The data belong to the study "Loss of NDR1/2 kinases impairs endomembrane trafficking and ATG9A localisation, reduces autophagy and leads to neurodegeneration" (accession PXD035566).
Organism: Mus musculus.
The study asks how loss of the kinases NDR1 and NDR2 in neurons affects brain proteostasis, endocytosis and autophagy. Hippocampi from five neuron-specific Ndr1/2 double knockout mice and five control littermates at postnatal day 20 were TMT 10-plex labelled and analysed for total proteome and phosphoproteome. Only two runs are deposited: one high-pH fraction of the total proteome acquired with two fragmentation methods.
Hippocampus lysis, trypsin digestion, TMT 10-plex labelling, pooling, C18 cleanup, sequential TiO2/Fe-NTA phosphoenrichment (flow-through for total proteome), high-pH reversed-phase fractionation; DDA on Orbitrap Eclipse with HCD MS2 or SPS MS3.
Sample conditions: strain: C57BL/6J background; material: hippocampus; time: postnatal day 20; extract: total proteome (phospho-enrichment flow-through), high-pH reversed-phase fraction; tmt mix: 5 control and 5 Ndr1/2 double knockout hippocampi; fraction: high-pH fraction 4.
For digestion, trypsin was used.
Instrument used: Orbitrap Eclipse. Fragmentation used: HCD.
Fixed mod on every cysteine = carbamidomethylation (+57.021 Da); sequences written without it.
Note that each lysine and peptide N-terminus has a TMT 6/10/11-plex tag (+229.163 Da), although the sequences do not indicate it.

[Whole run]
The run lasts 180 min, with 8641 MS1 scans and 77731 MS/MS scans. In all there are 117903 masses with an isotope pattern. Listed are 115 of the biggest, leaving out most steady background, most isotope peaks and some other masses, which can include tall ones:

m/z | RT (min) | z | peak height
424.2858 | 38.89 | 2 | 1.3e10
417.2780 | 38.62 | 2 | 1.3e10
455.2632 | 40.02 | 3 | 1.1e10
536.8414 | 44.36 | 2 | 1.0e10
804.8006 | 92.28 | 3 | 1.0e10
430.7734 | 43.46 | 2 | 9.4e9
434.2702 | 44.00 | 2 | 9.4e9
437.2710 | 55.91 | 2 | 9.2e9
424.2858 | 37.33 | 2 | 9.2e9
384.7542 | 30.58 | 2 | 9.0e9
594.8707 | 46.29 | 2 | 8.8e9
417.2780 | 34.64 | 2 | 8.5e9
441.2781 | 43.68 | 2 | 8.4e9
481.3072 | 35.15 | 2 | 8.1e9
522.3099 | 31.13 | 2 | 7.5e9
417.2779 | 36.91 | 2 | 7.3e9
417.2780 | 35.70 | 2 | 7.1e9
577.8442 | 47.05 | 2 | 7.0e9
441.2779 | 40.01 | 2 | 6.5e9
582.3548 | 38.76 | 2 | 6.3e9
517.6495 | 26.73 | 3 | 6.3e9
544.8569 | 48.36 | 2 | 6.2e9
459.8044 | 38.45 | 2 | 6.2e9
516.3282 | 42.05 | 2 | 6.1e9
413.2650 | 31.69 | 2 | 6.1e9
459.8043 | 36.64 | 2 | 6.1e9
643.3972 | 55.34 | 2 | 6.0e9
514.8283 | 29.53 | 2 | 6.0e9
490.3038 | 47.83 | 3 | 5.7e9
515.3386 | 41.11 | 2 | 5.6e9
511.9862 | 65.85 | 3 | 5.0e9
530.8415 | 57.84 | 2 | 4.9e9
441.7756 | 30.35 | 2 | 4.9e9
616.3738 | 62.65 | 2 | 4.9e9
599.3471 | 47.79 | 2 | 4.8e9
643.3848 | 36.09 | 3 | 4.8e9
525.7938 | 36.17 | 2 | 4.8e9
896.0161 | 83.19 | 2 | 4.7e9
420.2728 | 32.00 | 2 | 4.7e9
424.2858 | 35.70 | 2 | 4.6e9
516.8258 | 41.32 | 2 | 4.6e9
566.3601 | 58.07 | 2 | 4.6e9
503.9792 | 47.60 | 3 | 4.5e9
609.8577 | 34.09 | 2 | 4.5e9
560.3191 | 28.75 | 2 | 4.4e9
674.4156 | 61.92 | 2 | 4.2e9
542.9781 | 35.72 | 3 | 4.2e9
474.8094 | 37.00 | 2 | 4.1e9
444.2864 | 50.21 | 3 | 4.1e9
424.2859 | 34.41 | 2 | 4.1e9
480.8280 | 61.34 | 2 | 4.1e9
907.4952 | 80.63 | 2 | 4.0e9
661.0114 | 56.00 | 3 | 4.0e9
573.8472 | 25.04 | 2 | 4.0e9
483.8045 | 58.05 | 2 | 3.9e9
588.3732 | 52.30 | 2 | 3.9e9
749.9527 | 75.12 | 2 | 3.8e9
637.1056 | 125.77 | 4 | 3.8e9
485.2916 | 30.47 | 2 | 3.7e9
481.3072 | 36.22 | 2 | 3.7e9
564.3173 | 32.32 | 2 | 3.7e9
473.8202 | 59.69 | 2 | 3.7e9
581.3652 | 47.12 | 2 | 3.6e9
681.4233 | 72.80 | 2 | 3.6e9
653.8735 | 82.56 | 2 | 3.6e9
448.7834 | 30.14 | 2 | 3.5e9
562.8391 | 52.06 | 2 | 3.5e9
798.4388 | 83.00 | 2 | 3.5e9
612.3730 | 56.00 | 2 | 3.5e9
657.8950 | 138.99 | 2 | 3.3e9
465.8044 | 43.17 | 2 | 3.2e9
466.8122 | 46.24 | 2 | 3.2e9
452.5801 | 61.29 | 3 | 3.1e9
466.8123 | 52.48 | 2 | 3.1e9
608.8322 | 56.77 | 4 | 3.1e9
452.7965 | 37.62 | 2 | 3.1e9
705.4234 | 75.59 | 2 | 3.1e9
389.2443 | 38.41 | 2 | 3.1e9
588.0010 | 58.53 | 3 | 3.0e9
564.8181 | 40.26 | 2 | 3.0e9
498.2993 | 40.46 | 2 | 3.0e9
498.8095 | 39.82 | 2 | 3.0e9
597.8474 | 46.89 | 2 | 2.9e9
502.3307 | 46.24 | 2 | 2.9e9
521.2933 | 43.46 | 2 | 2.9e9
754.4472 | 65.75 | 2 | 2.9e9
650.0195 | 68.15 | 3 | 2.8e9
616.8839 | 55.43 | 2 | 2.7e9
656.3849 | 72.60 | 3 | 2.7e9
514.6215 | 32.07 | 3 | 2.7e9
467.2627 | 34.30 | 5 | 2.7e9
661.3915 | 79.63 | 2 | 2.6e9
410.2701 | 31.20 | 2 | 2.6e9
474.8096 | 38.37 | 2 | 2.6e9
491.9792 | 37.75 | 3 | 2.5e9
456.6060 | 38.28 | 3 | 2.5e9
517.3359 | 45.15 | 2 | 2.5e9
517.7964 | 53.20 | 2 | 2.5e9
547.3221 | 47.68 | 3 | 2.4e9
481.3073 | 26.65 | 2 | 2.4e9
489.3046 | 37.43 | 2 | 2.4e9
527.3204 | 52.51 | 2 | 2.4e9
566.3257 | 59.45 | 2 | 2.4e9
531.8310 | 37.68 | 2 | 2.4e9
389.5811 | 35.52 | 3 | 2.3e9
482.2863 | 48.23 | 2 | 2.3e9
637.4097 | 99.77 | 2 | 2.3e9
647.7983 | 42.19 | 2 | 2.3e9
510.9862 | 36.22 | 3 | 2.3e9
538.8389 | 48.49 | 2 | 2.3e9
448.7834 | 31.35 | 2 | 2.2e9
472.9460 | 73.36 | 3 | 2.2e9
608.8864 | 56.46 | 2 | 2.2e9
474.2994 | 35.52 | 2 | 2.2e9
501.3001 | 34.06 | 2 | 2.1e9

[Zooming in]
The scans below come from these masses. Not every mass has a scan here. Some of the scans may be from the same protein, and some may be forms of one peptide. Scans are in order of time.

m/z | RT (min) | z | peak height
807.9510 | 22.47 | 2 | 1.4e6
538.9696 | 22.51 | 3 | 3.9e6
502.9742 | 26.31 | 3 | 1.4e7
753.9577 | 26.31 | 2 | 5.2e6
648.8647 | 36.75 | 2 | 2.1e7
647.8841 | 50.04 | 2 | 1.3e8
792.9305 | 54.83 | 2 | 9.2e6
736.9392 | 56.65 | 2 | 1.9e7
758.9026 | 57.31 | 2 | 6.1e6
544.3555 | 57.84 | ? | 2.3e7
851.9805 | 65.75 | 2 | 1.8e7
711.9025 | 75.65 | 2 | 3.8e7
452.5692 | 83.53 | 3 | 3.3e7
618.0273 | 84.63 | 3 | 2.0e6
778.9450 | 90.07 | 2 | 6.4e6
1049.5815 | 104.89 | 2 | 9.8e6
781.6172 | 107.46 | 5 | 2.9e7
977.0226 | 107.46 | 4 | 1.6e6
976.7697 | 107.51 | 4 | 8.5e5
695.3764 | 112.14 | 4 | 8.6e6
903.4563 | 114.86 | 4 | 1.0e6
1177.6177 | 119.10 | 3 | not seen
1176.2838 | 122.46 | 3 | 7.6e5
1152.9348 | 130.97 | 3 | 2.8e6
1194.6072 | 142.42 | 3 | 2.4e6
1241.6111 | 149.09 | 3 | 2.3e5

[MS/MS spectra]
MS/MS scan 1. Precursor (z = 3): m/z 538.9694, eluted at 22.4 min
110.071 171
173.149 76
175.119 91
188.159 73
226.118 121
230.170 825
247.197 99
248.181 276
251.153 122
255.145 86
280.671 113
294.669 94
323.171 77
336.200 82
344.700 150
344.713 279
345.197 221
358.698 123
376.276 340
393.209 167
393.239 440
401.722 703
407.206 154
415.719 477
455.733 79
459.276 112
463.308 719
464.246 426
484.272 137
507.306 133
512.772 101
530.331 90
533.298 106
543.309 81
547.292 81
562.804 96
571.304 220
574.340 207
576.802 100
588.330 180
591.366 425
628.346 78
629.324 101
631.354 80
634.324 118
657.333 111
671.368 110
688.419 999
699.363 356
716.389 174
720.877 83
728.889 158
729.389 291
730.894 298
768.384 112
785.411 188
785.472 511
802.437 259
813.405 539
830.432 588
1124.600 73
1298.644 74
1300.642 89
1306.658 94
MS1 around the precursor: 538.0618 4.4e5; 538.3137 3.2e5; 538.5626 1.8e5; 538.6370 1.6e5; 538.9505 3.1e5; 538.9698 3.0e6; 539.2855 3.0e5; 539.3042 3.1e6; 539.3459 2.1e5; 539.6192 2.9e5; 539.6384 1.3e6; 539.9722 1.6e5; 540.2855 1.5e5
Ion assignments: 376.276 = y1, 463.308 = y2, 591.366 = y3, 688.419 = y4, 344.713 = y4²⁺, 785.472 = y5, 393.239 = y5²⁺, 345.197 = b1, 251.153 = b2²⁺, 588.330 = b3, 294.669 = b3²⁺, 716.389 = b4, 358.698 = b4²⁺, 830.432 = b5, 415.719 = b5²⁺, 464.246 = b6²⁺, 512.772 = b7²⁺, 576.802 = b8²⁺, 574.340 = y3-NH3, 336.200 = y4-NH3²⁺, 484.272 = b2-NH3, 571.304 = b3-NH3, 699.363 = b4-NH3, 813.405 = b5-NH3, 407.206 = b5-NH3²⁺, 455.733 = b6-NH3²⁺, 802.437 = a5, 533.298 = precursor-NH3³⁺, 226.118 = internal PQ, 323.171 = internal PPQ, 230.170 = tag ion
Top candidate: DRSQNPPQSK
P(correct): 0.99
Next best: none found

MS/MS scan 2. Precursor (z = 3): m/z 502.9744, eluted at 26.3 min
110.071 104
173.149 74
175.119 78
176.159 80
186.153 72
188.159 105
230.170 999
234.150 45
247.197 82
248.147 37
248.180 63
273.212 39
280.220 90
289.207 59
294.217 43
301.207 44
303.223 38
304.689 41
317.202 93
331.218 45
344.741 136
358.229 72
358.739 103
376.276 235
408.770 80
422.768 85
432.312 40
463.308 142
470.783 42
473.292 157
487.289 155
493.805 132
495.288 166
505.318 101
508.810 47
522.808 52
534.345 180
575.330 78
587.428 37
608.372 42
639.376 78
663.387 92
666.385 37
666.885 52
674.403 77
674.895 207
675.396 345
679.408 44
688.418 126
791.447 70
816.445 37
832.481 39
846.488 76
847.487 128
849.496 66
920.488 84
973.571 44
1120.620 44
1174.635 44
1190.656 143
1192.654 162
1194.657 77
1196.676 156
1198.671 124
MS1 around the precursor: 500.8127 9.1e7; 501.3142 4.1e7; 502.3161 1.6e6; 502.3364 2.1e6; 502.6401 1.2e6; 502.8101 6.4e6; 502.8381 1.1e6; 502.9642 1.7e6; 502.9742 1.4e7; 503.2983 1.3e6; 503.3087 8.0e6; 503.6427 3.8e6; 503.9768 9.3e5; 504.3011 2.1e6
Ion assignments: 376.276 = y1, 463.308 = y2, 534.345 = y3, 663.387 = y4, 791.447 = y5, 920.488 = y6, 587.428 = b1, 294.217 = b1²⁺, 358.739 = b2²⁺, 422.768 = b3²⁺, 973.571 = b4, 487.289 = b4²⁺, 522.808 = b5²⁺, 230.170 = tag ion
Top candidate: KEQEASK
P(correct): 0.99
Next best: none found

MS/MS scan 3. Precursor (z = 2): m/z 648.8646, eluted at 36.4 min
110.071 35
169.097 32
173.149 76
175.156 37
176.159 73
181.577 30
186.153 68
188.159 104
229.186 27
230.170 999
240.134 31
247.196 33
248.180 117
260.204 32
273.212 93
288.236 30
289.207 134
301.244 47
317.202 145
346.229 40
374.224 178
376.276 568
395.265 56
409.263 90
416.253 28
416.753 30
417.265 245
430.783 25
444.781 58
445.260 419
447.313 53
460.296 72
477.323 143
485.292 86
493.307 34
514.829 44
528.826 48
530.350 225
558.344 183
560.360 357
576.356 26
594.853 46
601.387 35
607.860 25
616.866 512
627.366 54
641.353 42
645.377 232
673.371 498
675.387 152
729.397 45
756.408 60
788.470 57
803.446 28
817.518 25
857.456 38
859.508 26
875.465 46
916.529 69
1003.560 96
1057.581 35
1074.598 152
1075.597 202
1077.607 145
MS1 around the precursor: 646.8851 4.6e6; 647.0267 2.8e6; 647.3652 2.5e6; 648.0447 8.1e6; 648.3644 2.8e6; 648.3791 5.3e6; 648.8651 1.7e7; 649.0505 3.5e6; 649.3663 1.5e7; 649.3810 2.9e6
Ion assignments: 376.276 = y1, 477.323 = y2, 317.202 = b1, 374.224 = b2, 445.260 = b3, 558.344 = b4, 673.371 = b5, 460.296 = y2-NH3, 560.360 = y3-CH4SO, 675.387 = y4-CH4SO, 788.470 = y5-CH4SO, 859.508 = y6-CH4SO, 916.529 = y7-CH4SO, 756.408 = b6-CH4SO, 857.456 = b7-CH4SO, 289.207 = a1, 346.229 = a2, 417.265 = a3, 530.350 = a4, 645.377 = a5, 616.866 = precursor-CH4SO²⁺, 230.170 = tag ion
Top candidate: SGAIDM(+15.99)TK
P(correct): 0.99
Next best: none found

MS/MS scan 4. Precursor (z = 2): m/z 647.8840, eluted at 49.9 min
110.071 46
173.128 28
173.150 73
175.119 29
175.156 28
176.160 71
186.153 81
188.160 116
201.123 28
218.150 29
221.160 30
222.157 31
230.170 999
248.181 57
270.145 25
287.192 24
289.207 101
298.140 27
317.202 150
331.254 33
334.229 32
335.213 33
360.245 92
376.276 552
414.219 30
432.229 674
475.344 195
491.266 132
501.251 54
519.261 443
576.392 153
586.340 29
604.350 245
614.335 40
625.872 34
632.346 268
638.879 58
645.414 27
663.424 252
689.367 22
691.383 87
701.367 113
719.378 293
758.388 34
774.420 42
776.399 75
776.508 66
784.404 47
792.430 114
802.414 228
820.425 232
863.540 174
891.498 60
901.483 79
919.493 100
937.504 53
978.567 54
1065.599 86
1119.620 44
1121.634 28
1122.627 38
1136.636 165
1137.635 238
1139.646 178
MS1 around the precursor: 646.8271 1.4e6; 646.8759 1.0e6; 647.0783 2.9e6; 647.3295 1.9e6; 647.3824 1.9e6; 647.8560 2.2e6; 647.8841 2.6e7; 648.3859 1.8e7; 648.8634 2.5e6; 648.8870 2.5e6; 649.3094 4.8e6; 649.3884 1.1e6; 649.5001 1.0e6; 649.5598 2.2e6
Ion assignments: 376.276 = y1, 475.344 = y2, 576.392 = y3, 663.424 = y4, 776.508 = y5, 863.540 = y6, 978.567 = y7, 317.202 = b1, 432.229 = b2, 519.261 = b3, 632.346 = b4, 719.378 = b5, 820.425 = b6, 919.493 = b7, 645.414 = y4-H2O, 414.219 = b2-H2O, 501.251 = b3-H2O, 614.335 = b4-H2O, 701.367 = b5-H2O, 802.414 = b6-H2O, 901.483 = b7-H2O, 289.207 = a1, 491.266 = a3, 604.350 = a4, 691.383 = a5, 792.430 = a6, 891.498 = a7, 638.879 = precursor-H2O²⁺, 173.128 = internal SL-CO, 201.123 = internal SL, 230.170 = tag ion
Top candidate: SDSLSTVK
P(correct): 0.99
Next best: none found

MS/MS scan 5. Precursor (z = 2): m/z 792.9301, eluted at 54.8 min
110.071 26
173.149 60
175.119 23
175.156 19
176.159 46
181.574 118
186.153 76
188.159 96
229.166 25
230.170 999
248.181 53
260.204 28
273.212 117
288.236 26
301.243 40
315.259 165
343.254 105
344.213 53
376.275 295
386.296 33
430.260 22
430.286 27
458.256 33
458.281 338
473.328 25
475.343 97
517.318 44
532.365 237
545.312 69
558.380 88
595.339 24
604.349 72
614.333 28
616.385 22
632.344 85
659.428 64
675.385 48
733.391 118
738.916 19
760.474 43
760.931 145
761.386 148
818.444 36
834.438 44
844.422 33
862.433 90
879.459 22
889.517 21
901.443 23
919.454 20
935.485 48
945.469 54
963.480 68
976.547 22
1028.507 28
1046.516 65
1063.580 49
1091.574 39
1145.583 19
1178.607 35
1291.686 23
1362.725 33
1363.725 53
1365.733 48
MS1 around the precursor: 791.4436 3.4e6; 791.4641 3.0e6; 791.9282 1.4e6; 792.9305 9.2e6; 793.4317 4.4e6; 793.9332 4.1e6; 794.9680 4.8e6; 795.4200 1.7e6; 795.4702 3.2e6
Ion assignments: 376.275 = y1, 475.343 = y2, 343.254 = b1, 458.281 = b2, 545.312 = b3, 632.344 = b4, 761.386 = b5, 862.433 = b6, 963.480 = b7, 558.380 = y3-CH4SO, 659.428 = y4-CH4SO, 760.474 = y5-CH4SO, 889.517 = y6-CH4SO, 976.547 = y7-CH4SO, 1063.580 = y8-CH4SO, 1178.607 = y9-CH4SO, 614.333 = b4-H2O, 844.422 = b6-H2O, 945.469 = b7-H2O, 1046.516 = b8-CH4SO, 1145.583 = b9-CH4SO, 315.259 = a1, 430.286 = a2, 517.318 = a3, 604.349 = a4, 733.391 = a5, 834.438 = a6, 935.485 = a7, 760.931 = precursor-CH4SO²⁺, 230.170 = tag ion
Top candidate: LDSSETTM(+15.99)VK
P(correct): 0.99
Next best: none found

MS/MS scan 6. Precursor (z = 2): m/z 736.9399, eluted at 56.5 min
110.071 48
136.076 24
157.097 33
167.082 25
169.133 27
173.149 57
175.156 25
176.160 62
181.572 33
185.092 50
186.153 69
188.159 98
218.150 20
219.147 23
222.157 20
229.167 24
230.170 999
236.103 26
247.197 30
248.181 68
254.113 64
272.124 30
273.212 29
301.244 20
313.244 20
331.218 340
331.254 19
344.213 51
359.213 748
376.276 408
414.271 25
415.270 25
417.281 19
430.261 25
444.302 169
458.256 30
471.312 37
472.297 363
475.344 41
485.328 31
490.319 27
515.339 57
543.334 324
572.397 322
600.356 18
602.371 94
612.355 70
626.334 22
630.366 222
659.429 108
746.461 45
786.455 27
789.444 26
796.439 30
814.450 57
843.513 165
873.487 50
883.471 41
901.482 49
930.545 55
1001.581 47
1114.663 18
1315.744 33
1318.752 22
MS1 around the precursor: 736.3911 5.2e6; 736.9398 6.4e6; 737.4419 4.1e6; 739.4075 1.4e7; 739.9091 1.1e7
Ion assignments: 376.276 = y1, 475.344 = y2, 572.397 = y3, 659.429 = y4, 746.461 = y5, 843.513 = y6, 930.545 = y7, 1001.581 = y8, 1114.663 = y9, 359.213 = b1, 472.297 = b2, 543.334 = b3, 630.366 = b4, 814.450 = b6, 901.482 = b7, 612.355 = b4-H2O, 796.439 = b6-H2O, 883.471 = b7-H2O, 331.218 = a1, 444.302 = a2, 515.339 = a3, 602.371 = a4, 786.455 = a6, 873.487 = a7, 157.097 = internal SP-CO, 167.082 = internal SP-H2O, 185.092 = internal SP, 254.113 = internal SPS-H2O, 272.124 = internal SPS, 230.170 = tag ion
Top candidate: EIASPSSPVK
P(correct): 0.99
Next best: none found

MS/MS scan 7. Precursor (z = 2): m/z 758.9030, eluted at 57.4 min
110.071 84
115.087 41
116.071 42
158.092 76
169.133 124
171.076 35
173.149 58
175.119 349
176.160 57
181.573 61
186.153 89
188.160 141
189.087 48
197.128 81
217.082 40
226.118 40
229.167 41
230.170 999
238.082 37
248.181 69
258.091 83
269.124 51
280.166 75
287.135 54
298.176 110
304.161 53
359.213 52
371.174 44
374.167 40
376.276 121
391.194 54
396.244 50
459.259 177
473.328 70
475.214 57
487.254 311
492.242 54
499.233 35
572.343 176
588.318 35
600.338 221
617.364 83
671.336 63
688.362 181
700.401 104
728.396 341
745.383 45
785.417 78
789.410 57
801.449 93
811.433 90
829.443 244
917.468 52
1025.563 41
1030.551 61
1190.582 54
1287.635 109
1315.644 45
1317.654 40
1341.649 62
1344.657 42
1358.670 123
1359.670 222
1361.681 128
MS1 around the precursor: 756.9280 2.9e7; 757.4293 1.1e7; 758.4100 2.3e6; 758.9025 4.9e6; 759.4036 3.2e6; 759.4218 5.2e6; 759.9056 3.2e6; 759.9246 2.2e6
Ion assignments: 175.119 = y1, 304.161 = y2, 391.194 = y3, 492.242 = y4, 688.362 = y6, 789.410 = y7, 917.468 = y8, 1030.551 = y9, 1190.582 = y10, 487.254 = b2, 600.338 = b3, 728.396 = b4, 829.443 = b5, 1025.563 = b7, 158.092 = y1-NH3, 287.135 = y2-NH3, 374.167 = y3-NH3, 475.214 = y4-NH3, 671.336 = y6-NH3, 811.433 = b5-H2O, 459.259 = a2, 572.343 = a3, 700.401 = a4, 801.449 = a5, 169.133 = internal PV-CO, 171.076 = internal TS-H2O, 189.087 = internal TS, 197.128 = internal PV, 217.082 = internal SE, 280.166 = internal TPV-H2O, 298.176 = internal TPV, 230.170 = tag ion
Top candidate: PCLQTPVTSER
P(correct): 0.99
Next best: none found

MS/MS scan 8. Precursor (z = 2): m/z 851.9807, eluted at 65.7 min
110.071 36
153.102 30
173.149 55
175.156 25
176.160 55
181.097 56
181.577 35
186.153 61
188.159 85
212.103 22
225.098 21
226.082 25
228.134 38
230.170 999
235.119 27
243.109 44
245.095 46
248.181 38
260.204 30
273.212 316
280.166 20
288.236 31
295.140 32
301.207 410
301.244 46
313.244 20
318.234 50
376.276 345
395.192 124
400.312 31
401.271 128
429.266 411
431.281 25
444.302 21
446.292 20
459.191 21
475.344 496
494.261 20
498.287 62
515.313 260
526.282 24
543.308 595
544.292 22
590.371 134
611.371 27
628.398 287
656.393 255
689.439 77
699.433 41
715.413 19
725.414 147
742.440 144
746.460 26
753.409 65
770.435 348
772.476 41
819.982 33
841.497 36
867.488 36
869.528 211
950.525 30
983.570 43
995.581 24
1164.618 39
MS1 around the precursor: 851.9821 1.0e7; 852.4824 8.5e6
Ion assignments: 376.276 = y1, 475.344 = y2, 590.371 = y3, 689.439 = y4, 301.207 = b1, 429.266 = b2, 543.308 = b3, 656.393 = b4, 770.435 = b5, 867.488 = b6, 772.476 = y5-CH4SO, 869.528 = y6-CH4SO, 983.570 = y7-CH4SO, 526.282 = b3-NH3, 753.409 = b5-NH3, 950.525 = b7-CH4SO, 1164.618 = b9-CH4SO, 273.212 = a1, 401.271 = a2, 515.313 = a3, 628.398 = a4, 742.440 = a5, 819.982 = precursor-CH4SO²⁺, 212.103 = internal NP, 228.134 = internal NL, 243.109 = internal QN, 245.095 = internal PM(+15.99), 459.191 = internal PM(+15.99)VD, 230.170 = tag ion
Top candidate: AQNLNPM(+15.99)VDVK
P(correct): 0.99
Next best: none found

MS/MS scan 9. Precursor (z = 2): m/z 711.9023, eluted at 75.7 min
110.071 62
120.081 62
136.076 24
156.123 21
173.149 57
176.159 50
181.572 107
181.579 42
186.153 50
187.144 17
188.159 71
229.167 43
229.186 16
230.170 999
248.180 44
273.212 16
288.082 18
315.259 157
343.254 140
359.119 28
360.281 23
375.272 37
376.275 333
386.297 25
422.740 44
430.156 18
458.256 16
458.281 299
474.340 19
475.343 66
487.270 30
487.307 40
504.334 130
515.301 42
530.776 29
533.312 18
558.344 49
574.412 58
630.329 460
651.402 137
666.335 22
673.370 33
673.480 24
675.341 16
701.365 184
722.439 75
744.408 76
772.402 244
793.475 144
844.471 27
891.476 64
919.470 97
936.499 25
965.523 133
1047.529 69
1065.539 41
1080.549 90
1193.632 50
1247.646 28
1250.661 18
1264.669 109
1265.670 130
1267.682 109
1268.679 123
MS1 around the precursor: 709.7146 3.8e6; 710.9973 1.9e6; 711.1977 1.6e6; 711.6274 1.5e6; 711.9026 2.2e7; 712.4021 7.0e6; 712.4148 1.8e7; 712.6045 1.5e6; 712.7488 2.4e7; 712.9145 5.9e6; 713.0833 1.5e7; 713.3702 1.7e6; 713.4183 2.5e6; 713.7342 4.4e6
Ion assignments: 376.275 = y1, 504.334 = y2, 651.402 = y3, 722.439 = y4, 793.475 = y5, 965.523 = y7, 1080.549 = y8, 343.254 = b1, 458.281 = b2, 515.301 = b3, 630.329 = b4, 701.365 = b5, 772.402 = b6, 919.470 = b7, 1047.529 = b8, 891.476 = y6-NH3, 315.259 = a1, 487.307 = a3, 673.370 = a5, 744.408 = a6, 288.082 = internal DGD, 359.119 = internal DGDA, 120.081 = F immonium, 230.170 = tag ion
Top candidate: LDGDAAFQK
P(correct): 0.99
Next best: none found

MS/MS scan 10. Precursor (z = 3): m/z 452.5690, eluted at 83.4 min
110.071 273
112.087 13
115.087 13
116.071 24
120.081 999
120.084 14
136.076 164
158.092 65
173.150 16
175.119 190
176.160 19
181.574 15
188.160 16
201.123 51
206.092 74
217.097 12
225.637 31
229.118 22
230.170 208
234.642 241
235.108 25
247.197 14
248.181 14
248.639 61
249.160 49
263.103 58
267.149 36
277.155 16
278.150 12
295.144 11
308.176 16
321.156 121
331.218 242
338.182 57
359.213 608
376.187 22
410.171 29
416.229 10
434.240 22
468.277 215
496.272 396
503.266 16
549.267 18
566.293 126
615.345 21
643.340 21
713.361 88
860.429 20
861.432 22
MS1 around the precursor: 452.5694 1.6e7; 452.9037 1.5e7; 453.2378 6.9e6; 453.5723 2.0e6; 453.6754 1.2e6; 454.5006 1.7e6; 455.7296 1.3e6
Ion assignments: 175.119 = y1, 338.182 = y2, 566.293 = y4, 713.361 = y5, 860.429 = y6, 359.213 = b1, 496.272 = b2, 248.639 = b2²⁺, 643.340 = b3, 158.092 = y1-NH3, 321.156 = y2-NH3, 434.240 = y3-NH3, 549.267 = y4-NH3, 331.218 = a1, 468.277 = a2, 615.345 = a3, 201.123 = internal DL-CO, 229.118 = internal DL, 235.108 = internal FD-CO, 249.160 = internal LY-CO, 263.103 = internal FD, 267.149 = internal FF-CO, 277.155 = internal LY, 295.144 = internal FF, 376.187 = internal FDL, 410.171 = internal FFD, 110.071 = H immonium, 112.087 = R-NH3 immonium, 120.081 = F immonium, 136.076 = Y immonium, 230.170 = tag ion
Top candidate: EHFFDLYR
P(correct): 0.99
Next best: none found

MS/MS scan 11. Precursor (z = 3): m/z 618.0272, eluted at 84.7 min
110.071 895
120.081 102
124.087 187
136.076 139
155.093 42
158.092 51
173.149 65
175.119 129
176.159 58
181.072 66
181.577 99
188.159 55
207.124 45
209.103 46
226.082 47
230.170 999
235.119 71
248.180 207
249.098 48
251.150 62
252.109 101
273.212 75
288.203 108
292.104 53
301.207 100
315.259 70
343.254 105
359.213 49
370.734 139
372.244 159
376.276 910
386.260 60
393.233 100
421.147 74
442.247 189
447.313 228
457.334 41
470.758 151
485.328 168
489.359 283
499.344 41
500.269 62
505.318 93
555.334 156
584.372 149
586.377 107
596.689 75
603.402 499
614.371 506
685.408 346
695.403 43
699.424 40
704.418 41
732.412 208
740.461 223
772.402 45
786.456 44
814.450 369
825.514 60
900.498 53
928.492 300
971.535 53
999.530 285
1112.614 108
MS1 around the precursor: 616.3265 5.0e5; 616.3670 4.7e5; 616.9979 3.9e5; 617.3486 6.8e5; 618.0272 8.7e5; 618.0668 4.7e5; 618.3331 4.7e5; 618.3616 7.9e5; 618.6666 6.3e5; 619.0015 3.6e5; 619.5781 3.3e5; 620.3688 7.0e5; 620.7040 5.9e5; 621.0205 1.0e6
Ion assignments: 376.276 = y1, 489.359 = y2, 603.402 = y3, 740.461 = y4, 370.734 = y4²⁺, 301.207 = b1, 372.244 = b2, 485.328 = b3, 614.371 = b4, 685.408 = b5, 814.450 = b6, 928.492 = b7, 999.530 = b8, 1112.614 = b9, 586.377 = y3-NH3, 732.412 = y11-NH3²⁺, 273.212 = a1, 457.334 = a3, 786.456 = a6, 900.498 = a7, 971.535 = a8, 251.150 = internal LH, 252.109 = internal HN, 110.071 = H immonium, 230.170 = tag ion
Top candidate: AALEAQ(+0.98)NALHNIK
P(correct): 0.90
Next best: AALEAQN(+0.98)ALHNIK, 0.05

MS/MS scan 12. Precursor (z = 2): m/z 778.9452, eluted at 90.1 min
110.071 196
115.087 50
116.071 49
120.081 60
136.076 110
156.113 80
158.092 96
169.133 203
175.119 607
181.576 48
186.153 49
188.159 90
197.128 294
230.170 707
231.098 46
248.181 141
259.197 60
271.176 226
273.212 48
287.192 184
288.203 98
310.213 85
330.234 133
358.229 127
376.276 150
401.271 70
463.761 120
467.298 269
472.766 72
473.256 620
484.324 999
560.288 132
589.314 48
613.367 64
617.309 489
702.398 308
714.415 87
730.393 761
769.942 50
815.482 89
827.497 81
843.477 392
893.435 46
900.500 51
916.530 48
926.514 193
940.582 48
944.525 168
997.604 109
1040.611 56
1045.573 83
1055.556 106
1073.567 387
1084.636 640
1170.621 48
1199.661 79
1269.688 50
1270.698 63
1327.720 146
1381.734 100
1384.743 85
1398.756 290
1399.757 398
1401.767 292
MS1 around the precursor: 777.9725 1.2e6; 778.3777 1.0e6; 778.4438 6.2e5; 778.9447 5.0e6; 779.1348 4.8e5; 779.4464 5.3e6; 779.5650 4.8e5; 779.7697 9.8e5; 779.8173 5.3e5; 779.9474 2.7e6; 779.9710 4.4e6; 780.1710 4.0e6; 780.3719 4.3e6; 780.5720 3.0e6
Ion assignments: 175.119 = y1, 288.203 = y2, 484.324 = y4, 613.367 = y5, 714.415 = y6, 827.497 = y7, 940.582 = y8, 997.604 = y9, 1084.636 = y10, 1199.661 = y11, 1270.698 = y12, 287.192 = b1, 358.229 = b2, 473.256 = b3, 560.288 = b4, 617.309 = b5, 730.393 = b6, 843.477 = b7, 944.525 = b8, 1073.567 = b9, 1170.621 = b10, 1269.688 = b11, 158.092 = y1-NH3, 271.176 = y2-NH3, 467.298 = y4-NH3, 926.514 = b8-H2O, 1055.556 = b9-H2O, 259.197 = a1, 330.234 = a2, 589.314 = a5, 702.398 = a6, 815.482 = a7, 916.530 = a8, 1045.573 = a9, 769.942 = precursor-H2O²⁺, 169.133 = internal PV-CO, 197.128 = internal PV, 231.098 = internal TE, 310.213 = internal PVI, 230.170 = tag ion
Top candidate: GADSGLLTEPVIR
P(correct): 0.99
Next best: none found

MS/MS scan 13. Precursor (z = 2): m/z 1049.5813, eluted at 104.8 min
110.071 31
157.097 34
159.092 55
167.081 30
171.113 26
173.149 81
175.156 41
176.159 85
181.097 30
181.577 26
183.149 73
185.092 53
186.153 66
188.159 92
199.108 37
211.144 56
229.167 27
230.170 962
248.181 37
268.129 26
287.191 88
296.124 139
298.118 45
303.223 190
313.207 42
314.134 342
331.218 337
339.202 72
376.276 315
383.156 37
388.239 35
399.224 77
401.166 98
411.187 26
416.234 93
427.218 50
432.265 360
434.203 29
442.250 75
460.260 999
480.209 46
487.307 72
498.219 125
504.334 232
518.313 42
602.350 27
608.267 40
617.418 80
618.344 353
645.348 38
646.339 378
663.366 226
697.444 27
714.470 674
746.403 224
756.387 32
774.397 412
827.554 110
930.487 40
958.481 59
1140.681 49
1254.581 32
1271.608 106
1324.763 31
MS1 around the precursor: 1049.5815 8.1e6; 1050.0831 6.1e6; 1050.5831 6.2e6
Ion assignments: 376.276 = y1, 504.334 = y2, 617.418 = y3, 714.470 = y4, 827.554 = y5, 1140.681 = y8, 1324.763 = y10, 331.218 = b1, 460.260 = b2, 646.339 = b3, 774.397 = b4, 958.481 = b6, 1271.608 = b9, 487.307 = y2-NH3, 697.444 = y4-NH3, 442.250 = b2-H2O, 756.387 = b4-H2O, 1254.581 = b9-NH3, 303.223 = a1, 432.265 = a2, 618.344 = a3, 746.403 = a4, 930.487 = a6, 157.097 = internal PS-CO, 167.081 = internal PS-H2O, 171.113 = internal PT-CO, 181.097 = internal PT-H2O, 183.149 = internal IP-CO, 185.092 = internal PS, 199.108 = internal PT, 211.144 = internal IP, 296.124 = internal PTD-H2O, 314.134 = internal PTD, 339.202 = internal PLQ, 401.166 = internal SPTD, 427.218 = internal PTDI, 498.219 = internal PSPTD, 159.092 = W immonium, 230.170 = tag ion
Top candidate: TEWQPSPTDIPLQK
P(correct): 0.99
Next best: none found

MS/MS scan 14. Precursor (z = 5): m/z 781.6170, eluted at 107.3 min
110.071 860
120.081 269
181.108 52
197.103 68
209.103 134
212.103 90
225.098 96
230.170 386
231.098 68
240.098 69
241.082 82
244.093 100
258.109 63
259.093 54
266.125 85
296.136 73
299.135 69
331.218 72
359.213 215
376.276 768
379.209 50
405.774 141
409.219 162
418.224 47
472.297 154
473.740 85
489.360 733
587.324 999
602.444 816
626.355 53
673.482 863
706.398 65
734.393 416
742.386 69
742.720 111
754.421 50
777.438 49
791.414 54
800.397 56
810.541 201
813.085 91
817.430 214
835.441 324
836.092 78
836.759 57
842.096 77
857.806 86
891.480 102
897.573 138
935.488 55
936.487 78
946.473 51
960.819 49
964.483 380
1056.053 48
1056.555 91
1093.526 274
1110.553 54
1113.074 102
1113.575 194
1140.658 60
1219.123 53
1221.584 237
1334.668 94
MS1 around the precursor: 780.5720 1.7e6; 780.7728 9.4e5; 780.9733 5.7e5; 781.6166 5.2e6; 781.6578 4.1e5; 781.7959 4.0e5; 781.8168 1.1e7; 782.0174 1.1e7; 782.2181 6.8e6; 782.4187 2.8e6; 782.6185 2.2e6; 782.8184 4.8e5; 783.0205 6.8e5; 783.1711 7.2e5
Ion assignments: 376.276 = y1, 489.360 = y2, 602.444 = y3, 673.482 = y4, 810.541 = y5, 405.774 = y5²⁺, 897.573 = y6, 1140.658 = y8, 359.213 = b1, 472.297 = b2, 587.324 = b3, 734.393 = b4, 835.441 = b5, 964.483 = b6, 1093.526 = b7, 1221.584 = b8, 1334.668 = b9, 800.397 = b11²⁺, 1056.053 = b15²⁺, 1113.074 = b16²⁺, 742.386 = b16³⁺, 626.355 = y9-NH3²⁺, 817.430 = b5-H2O, 946.473 = b6-H2O, 331.218 = a1, 706.398 = a4, 936.487 = a6, 181.108 = internal HA-CO, 197.103 = internal SH-CO, 209.103 = internal HA, 212.103 = internal NP, 225.098 = internal SH, 231.098 = internal TE, 240.098 = internal EQ-H2O, 241.082 = internal EE-H2O, 244.093 = internal EN, 258.109 = internal EQ, 259.093 = internal EE, 266.125 = internal HQ, 296.136 = internal SHA, 299.135 = internal PNS, 379.209 = internal QIH, 409.219 = internal SHAL, 110.071 = H immonium, 120.081 = F immonium, 230.170 = tag ion, 742.720 = b16³⁺ M+1, 1056.555 = b15²⁺ M+1, 1113.575 = b16²⁺ M+1
Top candidate: ELDFTEEQIHQIRIENPNSLQDQSHALLK
P(correct): 0.99
Next best: none found

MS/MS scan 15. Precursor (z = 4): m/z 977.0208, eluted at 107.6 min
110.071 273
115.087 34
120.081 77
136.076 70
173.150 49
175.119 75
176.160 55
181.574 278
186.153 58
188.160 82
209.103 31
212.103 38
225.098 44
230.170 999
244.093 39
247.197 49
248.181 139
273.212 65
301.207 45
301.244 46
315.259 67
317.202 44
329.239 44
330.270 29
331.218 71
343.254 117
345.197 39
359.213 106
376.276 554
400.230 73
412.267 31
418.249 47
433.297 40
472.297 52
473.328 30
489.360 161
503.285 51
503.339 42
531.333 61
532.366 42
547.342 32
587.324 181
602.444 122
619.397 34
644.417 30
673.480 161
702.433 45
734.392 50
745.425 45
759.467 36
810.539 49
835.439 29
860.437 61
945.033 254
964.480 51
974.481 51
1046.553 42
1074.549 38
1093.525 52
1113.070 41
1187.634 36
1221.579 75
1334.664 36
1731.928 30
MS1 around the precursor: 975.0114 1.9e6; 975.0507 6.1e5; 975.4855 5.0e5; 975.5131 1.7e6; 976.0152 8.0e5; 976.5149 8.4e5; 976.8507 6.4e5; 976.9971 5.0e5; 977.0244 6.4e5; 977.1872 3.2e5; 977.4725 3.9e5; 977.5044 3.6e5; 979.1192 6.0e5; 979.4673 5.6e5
Ion assignments: 376.276 = y1, 489.360 = y2, 602.444 = y3, 673.480 = y4, 810.539 = y5, 359.213 = b1, 472.297 = b2, 587.324 = b3, 734.392 = b4, 835.439 = b5, 964.480 = b6, 1093.525 = b7, 1221.579 = b8, 1334.664 = b9, 1113.070 = b16²⁺, 331.218 = a1, 110.071 = H immonium, 120.081 = F immonium, 230.170 = tag ion
Top candidate: ELDFTEEQIHQIRIENPNSLQDQSHALLK selected as M+1
P(correct): 0.98
Next best: none found

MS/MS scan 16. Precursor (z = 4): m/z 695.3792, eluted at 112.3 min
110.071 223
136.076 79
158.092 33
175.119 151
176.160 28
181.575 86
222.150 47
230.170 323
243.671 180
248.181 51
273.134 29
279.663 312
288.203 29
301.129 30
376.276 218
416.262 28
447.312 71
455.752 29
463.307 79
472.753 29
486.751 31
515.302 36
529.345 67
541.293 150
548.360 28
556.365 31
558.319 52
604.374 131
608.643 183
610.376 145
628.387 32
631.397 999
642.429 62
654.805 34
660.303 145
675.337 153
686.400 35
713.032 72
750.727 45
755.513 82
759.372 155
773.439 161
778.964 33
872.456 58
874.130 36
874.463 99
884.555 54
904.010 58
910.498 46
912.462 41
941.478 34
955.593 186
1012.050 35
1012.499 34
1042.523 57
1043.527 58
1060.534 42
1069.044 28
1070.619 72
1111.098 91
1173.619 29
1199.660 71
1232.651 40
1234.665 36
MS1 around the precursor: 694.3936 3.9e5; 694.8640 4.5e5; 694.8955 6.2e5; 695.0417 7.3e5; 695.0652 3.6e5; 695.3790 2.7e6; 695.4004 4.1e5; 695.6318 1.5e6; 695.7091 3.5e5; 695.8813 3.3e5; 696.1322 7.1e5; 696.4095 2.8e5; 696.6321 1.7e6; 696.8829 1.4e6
Ion assignments: 175.119 = y1, 288.203 = y2, 416.262 = y3, 529.345 = y4, 642.429 = y5, 755.513 = y6, 884.555 = y7, 955.593 = y8, 1070.619 = y9, 1199.660 = y10, 778.964 = y11²⁺, 904.010 = y13²⁺, 1012.050 = y15²⁺, 1111.098 = y17²⁺, 222.150 = b2²⁺, 558.319 = b3, 279.663 = b3²⁺, 486.751 = b7²⁺, 912.462 = b12²⁺, 608.643 = b12³⁺, 1012.499 = b14²⁺, 675.337 = b14³⁺, 1069.044 = b15²⁺, 713.032 = b15³⁺, 750.727 = b16³⁺, 158.092 = y1-NH3, 541.293 = b3-NH3, 1060.534 = b15-NH3²⁺, 1173.619 = b17-NH3²⁺, 136.076 = Y immonium, 230.170 = tag ion
Top candidate: GRDPTSESYKEDAELLLQIR
P(correct): 0.99
Next best: none found
Further peaks fit a co-eluting peptide: GDEEVISTLHYFSK (3+), giving 376.276 = y1, 463.307 = y2, 610.376 = y3, 660.303 = b4, 759.372 = b5, 773.439 = y4, 872.456 = b6, 910.498 = y5

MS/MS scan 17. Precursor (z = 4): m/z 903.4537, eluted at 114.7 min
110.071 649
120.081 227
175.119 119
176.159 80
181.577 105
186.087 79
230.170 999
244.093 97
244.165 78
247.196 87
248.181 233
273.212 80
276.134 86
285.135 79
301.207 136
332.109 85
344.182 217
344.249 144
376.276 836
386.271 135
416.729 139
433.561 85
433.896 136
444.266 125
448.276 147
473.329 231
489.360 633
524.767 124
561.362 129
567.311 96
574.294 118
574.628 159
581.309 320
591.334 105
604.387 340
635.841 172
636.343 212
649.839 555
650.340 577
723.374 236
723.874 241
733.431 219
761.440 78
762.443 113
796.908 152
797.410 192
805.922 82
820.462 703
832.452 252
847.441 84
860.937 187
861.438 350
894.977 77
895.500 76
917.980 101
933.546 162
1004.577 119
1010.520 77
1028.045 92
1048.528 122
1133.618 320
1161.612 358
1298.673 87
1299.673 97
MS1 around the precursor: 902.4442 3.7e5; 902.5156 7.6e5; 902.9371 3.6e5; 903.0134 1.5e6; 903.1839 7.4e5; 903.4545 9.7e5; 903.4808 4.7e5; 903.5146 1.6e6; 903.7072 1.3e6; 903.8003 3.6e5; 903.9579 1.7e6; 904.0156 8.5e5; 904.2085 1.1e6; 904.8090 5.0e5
Ion assignments: 376.276 = y1, 489.360 = y2, 604.387 = y3, 733.431 = y4, 820.462 = y5, 933.546 = y6, 1004.577 = y7, 1133.618 = y8, 567.311 = y8²⁺, 386.271 = b1, 832.452 = b5, 416.729 = b5²⁺, 1048.528 = b7, 524.767 = b7²⁺, 1161.612 = b8, 581.309 = b8²⁺, 1298.673 = b9, 649.839 = b9²⁺, 433.561 = b9³⁺, 723.374 = b10²⁺, 796.908 = b11²⁺, 860.937 = b12²⁺, 574.294 = b12³⁺, 186.087 = internal GQ, 244.093 = internal NE, 276.134 = internal FQ, 285.135 = internal HF, 332.109 = internal DES, 110.071 = H immonium, 120.081 = F immonium, 230.170 = tag ion, 433.896 = b9³⁺ M+1, 574.628 = b12³⁺ M+1, 650.340 = b9²⁺ M+1, 723.874 = b10²⁺ M+1, 797.410 = b11²⁺ M+1, 861.438 = b12²⁺ M+1, 1299.673 = b9 M+1
Top candidate: RPYADESLHFFQIGQESNEEAISEDLK
P(correct): 0.95
Next best: none found

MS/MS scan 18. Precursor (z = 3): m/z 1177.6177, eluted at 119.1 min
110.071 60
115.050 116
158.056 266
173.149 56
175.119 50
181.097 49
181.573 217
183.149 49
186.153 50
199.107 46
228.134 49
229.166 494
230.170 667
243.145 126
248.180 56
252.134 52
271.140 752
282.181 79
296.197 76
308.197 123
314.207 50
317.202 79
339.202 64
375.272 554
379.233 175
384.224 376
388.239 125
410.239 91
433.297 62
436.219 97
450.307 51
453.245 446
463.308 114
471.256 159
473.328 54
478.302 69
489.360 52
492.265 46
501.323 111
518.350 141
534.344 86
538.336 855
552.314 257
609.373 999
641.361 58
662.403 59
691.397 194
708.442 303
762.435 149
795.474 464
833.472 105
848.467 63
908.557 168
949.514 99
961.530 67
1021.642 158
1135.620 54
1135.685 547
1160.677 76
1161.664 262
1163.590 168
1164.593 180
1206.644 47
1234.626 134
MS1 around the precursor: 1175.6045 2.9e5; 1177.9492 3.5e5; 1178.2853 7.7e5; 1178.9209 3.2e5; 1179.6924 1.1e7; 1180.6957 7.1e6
Ion assignments: 463.308 = y2, 534.344 = y3, 662.403 = y4, 848.467 = y6, 949.514 = y7, 1135.620 = y9, 1206.644 = y10, 317.202 = b1, 388.239 = b2, 501.323 = b3, 691.397 = b4, 762.435 = b5, 833.472 = b6, 961.530 = b7, 1163.590 = b9, 1234.626 = b10, 473.328 = a3, 230.170 = tag ion, 1164.593 = b9 M+1
Top candidate: SALW(+3.99)AAQSDAPPLAVAPTASDAASVTGEQASK
P(correct): 0.40
Next best: another sequence or form, 0.60

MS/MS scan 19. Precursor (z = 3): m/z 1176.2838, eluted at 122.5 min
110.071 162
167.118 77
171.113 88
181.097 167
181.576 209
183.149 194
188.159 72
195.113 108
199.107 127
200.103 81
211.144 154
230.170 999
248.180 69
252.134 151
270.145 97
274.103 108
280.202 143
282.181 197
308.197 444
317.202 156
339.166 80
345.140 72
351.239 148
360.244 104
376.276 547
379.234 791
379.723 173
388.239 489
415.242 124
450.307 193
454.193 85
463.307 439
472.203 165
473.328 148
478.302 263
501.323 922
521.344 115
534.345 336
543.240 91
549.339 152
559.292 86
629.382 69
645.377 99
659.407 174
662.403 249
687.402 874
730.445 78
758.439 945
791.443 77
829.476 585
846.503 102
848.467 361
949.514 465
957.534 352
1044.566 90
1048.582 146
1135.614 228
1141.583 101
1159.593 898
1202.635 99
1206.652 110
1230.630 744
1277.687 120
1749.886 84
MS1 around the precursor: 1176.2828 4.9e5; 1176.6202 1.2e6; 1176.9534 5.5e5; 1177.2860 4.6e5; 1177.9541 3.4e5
Ion assignments: 376.276 = y1, 463.307 = y2, 534.345 = y3, 662.403 = y4, 791.443 = y5, 848.467 = y6, 949.514 = y7, 1048.582 = y8, 1135.614 = y9, 1206.652 = y10, 1277.687 = y11, 317.202 = b1, 388.239 = b2, 501.323 = b3, 687.402 = b4, 758.439 = b5, 829.476 = b6, 957.534 = b7, 1044.566 = b8, 1159.593 = b9, 1230.630 = b10, 645.377 = y4-NH3, 1141.583 = b9-H2O, 360.244 = a2, 473.328 = a3, 659.407 = a4, 730.445 = a5, 1202.635 = a10, 167.118 = internal PP-CO, 171.113 = internal AV, 181.097 = internal PT-H2O, 183.149 = internal PL-CO, 195.113 = internal PP, 199.107 = internal PT, 200.103 = internal AQ, 211.144 = internal PL, 252.134 = internal APT-H2O, 270.145 = internal APT, 274.103 = internal SDA, 282.181 = internal PLA, 308.197 = internal PPL, 345.140 = internal ASDA, 379.234 = internal APPL, 472.203 = internal PTASD, 478.302 = internal PPLAV, 543.240 = internal PTASDA, 549.339 = internal PPLAVA, 230.170 = tag ion
Top candidate: SALWAAQSDAPPLAVAPTASDAASVTGEQASK
P(correct): 0.99
Next best: none found

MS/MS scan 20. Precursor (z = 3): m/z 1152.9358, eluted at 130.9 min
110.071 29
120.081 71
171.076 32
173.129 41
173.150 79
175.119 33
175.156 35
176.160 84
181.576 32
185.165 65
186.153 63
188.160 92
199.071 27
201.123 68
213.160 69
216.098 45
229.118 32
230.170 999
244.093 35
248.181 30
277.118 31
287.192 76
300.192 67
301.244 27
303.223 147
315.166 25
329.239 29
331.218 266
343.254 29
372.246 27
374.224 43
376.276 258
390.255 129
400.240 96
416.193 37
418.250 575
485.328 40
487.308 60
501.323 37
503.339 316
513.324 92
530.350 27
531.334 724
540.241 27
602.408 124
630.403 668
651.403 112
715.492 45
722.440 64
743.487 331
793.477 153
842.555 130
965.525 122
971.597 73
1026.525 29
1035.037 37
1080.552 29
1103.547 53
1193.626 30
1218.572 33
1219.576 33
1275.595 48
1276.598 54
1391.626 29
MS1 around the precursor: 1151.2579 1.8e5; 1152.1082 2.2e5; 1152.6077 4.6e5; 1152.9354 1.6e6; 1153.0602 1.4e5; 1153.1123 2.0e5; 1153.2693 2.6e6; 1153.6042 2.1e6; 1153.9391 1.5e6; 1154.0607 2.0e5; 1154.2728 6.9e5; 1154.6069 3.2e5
Against scan 9, the neutral mass is about 2034.00 Da heavier. Recurring here: that scan's y1, y3, y4, y5, y7 and y8.
Ion assignments: 376.276 = y1, 651.403 = y3, 722.440 = y4, 793.477 = y5, 965.525 = y7, 1080.552 = y8, 1193.626 = y9, 331.218 = b1, 418.250 = b2, 531.334 = b3, 630.403 = b4, 743.487 = b5, 842.555 = b6, 971.597 = b7, 487.308 = y2-NH3, 400.240 = b2-H2O, 513.324 = b3-H2O, 303.223 = a1, 390.255 = a2, 503.339 = a3, 602.408 = a4, 715.492 = a5, 173.129 = internal SL-CO, 185.165 = internal LV-CO, 201.123 = internal SL, 213.160 = internal LV, 216.098 = internal QS, 229.118 = internal VE, 244.093 = internal DQ, 277.118 = internal FE, 300.192 = internal SLV, 315.166 = internal SQV, 120.081 = F immonium, 230.170 = tag ion
Top candidate: TSLVIVESTDDQSQVFERLDGDAAFQK
P(correct): 0.99
Next best: none found

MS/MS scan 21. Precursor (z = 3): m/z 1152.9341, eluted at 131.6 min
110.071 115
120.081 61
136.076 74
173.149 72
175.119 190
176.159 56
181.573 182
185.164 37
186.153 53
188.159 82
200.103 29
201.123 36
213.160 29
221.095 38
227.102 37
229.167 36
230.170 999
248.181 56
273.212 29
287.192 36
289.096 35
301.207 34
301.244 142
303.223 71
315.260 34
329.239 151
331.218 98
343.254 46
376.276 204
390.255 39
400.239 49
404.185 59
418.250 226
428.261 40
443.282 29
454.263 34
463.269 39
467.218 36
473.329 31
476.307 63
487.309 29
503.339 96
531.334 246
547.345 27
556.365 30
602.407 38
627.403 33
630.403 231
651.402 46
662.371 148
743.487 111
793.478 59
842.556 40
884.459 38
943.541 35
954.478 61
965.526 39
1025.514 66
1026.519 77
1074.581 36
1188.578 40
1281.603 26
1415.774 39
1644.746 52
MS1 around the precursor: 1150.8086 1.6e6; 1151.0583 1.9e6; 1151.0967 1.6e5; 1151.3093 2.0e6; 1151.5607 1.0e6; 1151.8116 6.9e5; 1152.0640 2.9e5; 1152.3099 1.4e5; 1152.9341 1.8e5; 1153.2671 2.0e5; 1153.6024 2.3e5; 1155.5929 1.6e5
Same precursor as scan 20. The peaks in common include scan 20's b3, b4, b5, b6, y1, y3, y5 and y7.
Ion assignments: 376.276 = y1, 651.402 = y3, 793.478 = y5, 965.526 = y7, 331.218 = b1, 418.250 = b2, 531.334 = b3, 630.403 = b4, 743.487 = b5, 842.556 = b6, 487.309 = y2-NH3, 400.239 = b2-H2O, 303.223 = a1, 390.255 = a2, 503.339 = a3, 602.407 = a4, 120.081 = F immonium, 230.170 = tag ion
Top candidate: TSLVIVESTDDQSQVFERLDGDAAFQK
P(correct): 0.90
Next best: none found

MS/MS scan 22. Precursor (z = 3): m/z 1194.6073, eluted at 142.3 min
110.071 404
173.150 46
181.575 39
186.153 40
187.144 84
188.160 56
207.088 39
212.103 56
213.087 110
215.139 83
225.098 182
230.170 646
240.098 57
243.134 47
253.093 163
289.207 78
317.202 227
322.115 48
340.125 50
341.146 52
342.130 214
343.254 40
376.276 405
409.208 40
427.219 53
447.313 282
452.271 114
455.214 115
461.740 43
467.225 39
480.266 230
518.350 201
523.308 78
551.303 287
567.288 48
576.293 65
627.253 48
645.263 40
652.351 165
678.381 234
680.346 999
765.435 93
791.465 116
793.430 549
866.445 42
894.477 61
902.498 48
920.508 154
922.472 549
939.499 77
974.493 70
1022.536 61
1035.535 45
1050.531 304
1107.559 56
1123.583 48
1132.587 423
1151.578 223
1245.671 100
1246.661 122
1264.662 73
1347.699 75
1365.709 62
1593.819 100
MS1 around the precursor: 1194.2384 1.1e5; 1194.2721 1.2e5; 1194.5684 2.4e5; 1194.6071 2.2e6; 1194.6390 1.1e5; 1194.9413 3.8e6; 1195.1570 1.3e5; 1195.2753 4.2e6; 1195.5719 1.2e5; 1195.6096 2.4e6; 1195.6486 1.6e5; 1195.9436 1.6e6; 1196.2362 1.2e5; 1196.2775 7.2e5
Ion assignments: 376.276 = y1, 447.313 = y2, 518.350 = y3, 678.381 = y4, 791.465 = y5, 920.508 = y6, 1035.535 = y7, 1132.587 = y8, 1245.671 = y9, 317.202 = b1, 480.266 = b2, 551.303 = b3, 680.346 = b4, 793.430 = b5, 922.472 = b6, 1050.531 = b7, 1151.578 = b8, 1264.662 = b9, 1365.709 = b10, 1593.819 = b12, 902.498 = y6-H2O, 1246.661 = b9-H2O, 1347.699 = b10-H2O, 289.207 = a1, 452.271 = a2, 523.308 = a3, 652.351 = a4, 765.435 = a5, 894.477 = a6, 1022.536 = a7, 1123.583 = a8, 187.144 = internal TI-CO, 207.088 = internal HS-H2O, 213.087 = internal PD, 215.139 = internal TI, 225.098 = internal HS, 243.134 = internal EI, 253.093 = internal DH, 322.115 = internal DHS-H2O, 340.125 = internal DHS, 342.130 = internal PDE, 455.214 = internal LPDE, 467.225 = internal TLDH, 110.071 = H immonium, 230.170 = tag ion
Top candidate: SYAEIEQTITLDHSEGFSVLPDELCAAK
P(correct): 0.99
Next best: none found

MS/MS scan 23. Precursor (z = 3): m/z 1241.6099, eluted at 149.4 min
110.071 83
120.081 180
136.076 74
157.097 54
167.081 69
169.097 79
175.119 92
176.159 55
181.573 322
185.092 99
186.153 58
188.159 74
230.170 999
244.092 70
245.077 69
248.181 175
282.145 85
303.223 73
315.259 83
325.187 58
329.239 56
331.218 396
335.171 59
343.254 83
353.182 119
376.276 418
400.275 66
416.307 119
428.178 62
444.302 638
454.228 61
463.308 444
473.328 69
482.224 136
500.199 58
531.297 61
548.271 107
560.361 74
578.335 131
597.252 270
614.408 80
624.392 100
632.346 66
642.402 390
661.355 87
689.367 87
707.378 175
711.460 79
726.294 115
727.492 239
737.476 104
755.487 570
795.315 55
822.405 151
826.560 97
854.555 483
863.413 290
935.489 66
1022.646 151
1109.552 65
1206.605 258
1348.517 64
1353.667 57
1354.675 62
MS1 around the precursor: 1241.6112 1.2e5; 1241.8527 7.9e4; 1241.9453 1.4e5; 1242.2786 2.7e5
Ion assignments: 376.276 = y1, 463.308 = y2, 578.335 = y3, 707.378 = y4, 822.405 = y5, 935.489 = y6, 1109.552 = y8, 1206.605 = y9, 1353.667 = y10, 331.218 = b1, 444.302 = b2, 642.402 = b4, 755.487 = b5, 854.555 = b6, 1022.646 = b8, 689.367 = y4-H2O, 624.392 = b4-H2O, 737.476 = b5-H2O, 303.223 = a1, 416.307 = a2, 614.408 = a4, 727.492 = a5, 826.560 = a6, 157.097 = internal PS-CO, 167.081 = internal PS-H2O, 169.097 = internal PA, 185.092 = internal PS, 245.077 = internal ED, 282.145 = internal PPS, 353.182 = internal APPS, 482.224 = internal PPSAE, 500.199 = internal PSAED, 597.252 = internal PPSAED, 120.081 = F immonium, 230.170 = tag ion, 1354.675 = y10 M+1
Top candidate: TLPTLVPAPPSAEDESAFSDDFPSSLDEDSK
P(correct): 0.99
Next best: none found

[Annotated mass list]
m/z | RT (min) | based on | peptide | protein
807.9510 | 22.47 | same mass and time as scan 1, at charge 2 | DRSQNPPQSK | Celf2 (or a close relative)
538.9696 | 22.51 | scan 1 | DRSQNPPQSK | Celf2 (or a close relative)
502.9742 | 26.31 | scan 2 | KEQEASK | Ank2
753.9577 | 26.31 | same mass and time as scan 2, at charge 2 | KEQEASK | Ank2
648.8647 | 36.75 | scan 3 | SGAIDM(+15.99)TK | Ank2
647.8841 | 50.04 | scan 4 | SDSLSTVK | Ank2
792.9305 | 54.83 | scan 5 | LDSSETTM(+15.99)VK | Sae1
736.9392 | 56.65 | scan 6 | EIASPSSPVK | Ank2
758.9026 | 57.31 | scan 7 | PCLQTPVTSER | Ank2
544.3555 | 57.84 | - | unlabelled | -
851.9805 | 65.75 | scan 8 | AQNLNPM(+15.99)VDVK | Sae1
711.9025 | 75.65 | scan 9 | LDGDAAFQK | Ank2
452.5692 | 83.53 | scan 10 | EHFFDLYR | Ank2
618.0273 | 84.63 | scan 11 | AALEAQ(+0.98)NALHNIK (site uncertain) | Celf2
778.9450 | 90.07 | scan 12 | GADSGLLTEPVIR | Ank2
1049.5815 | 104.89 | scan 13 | TEWQPSPTDIPLQK | Ank2
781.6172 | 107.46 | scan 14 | ELDFTEEQIHQIRIENPNSLQDQSHALLK | Ank2
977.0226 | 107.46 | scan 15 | ELDFTEEQIHQIRIENPNSLQDQSHALLK selected as M+1 | Ank2
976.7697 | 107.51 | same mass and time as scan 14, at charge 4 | ELDFTEEQIHQIRIENPNSLQDQSHALLK | Ank2
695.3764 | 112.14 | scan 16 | GRDPTSESYKEDAELLLQIR | Sae1
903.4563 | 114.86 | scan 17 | RPYADESLHFFQIGQESNEEAISEDLK | Ank2
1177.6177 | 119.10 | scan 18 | SALW(+3.99)AAQSDAPPLAVAPTASDAASVTGEQASK (only a guess) | Ank2, if the peptide is right
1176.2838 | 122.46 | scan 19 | SALWAAQSDAPPLAVAPTASDAASVTGEQASK | Ank2
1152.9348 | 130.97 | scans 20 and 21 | TSLVIVESTDDQSQVFERLDGDAAFQK | Ank2
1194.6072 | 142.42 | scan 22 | SYAEIEQTITLDHSEGFSVLPDELCAAK | Ank2
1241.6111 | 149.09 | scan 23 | TLPTLVPAPPSAEDESAFSDDFPSSLDEDSK | Ank2

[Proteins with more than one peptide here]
- Scans 1 and 11: 2 peptides of CUGBP Elav-like family member 2 (Celf2, Q9Z0H4). These scans cover residues 74-83 and 95-107 of its 508 residues. 1 of the peptides could also come from a close relative.
- Scans 2, 3, 4, 6, 7, 9, 10, 12, 13, 14, 15, 17, 19, 20, 21, 22 and 23: 15 peptides of Ankyrin-2 (Ank2, Q8C8R3). These scans cover residues 2636-2648, 2821-2830, 2958-2989, 3071-3105, 3188-3195, 3261-3291, 3310-3323, 3418-3425, 3543-3571, 3616-3643, 3646-3652, 3752-3762 and 3785-3811 of its 3898 residues. Scan 18 may belong here too.
- Scans 5, 8 and 16: 3 peptides of SUMO-activating enzyme subunit 1 (Sae1, Q9R1T2). These scans cover residues 103-113, 203-212 and 258-277 of its 350 residues.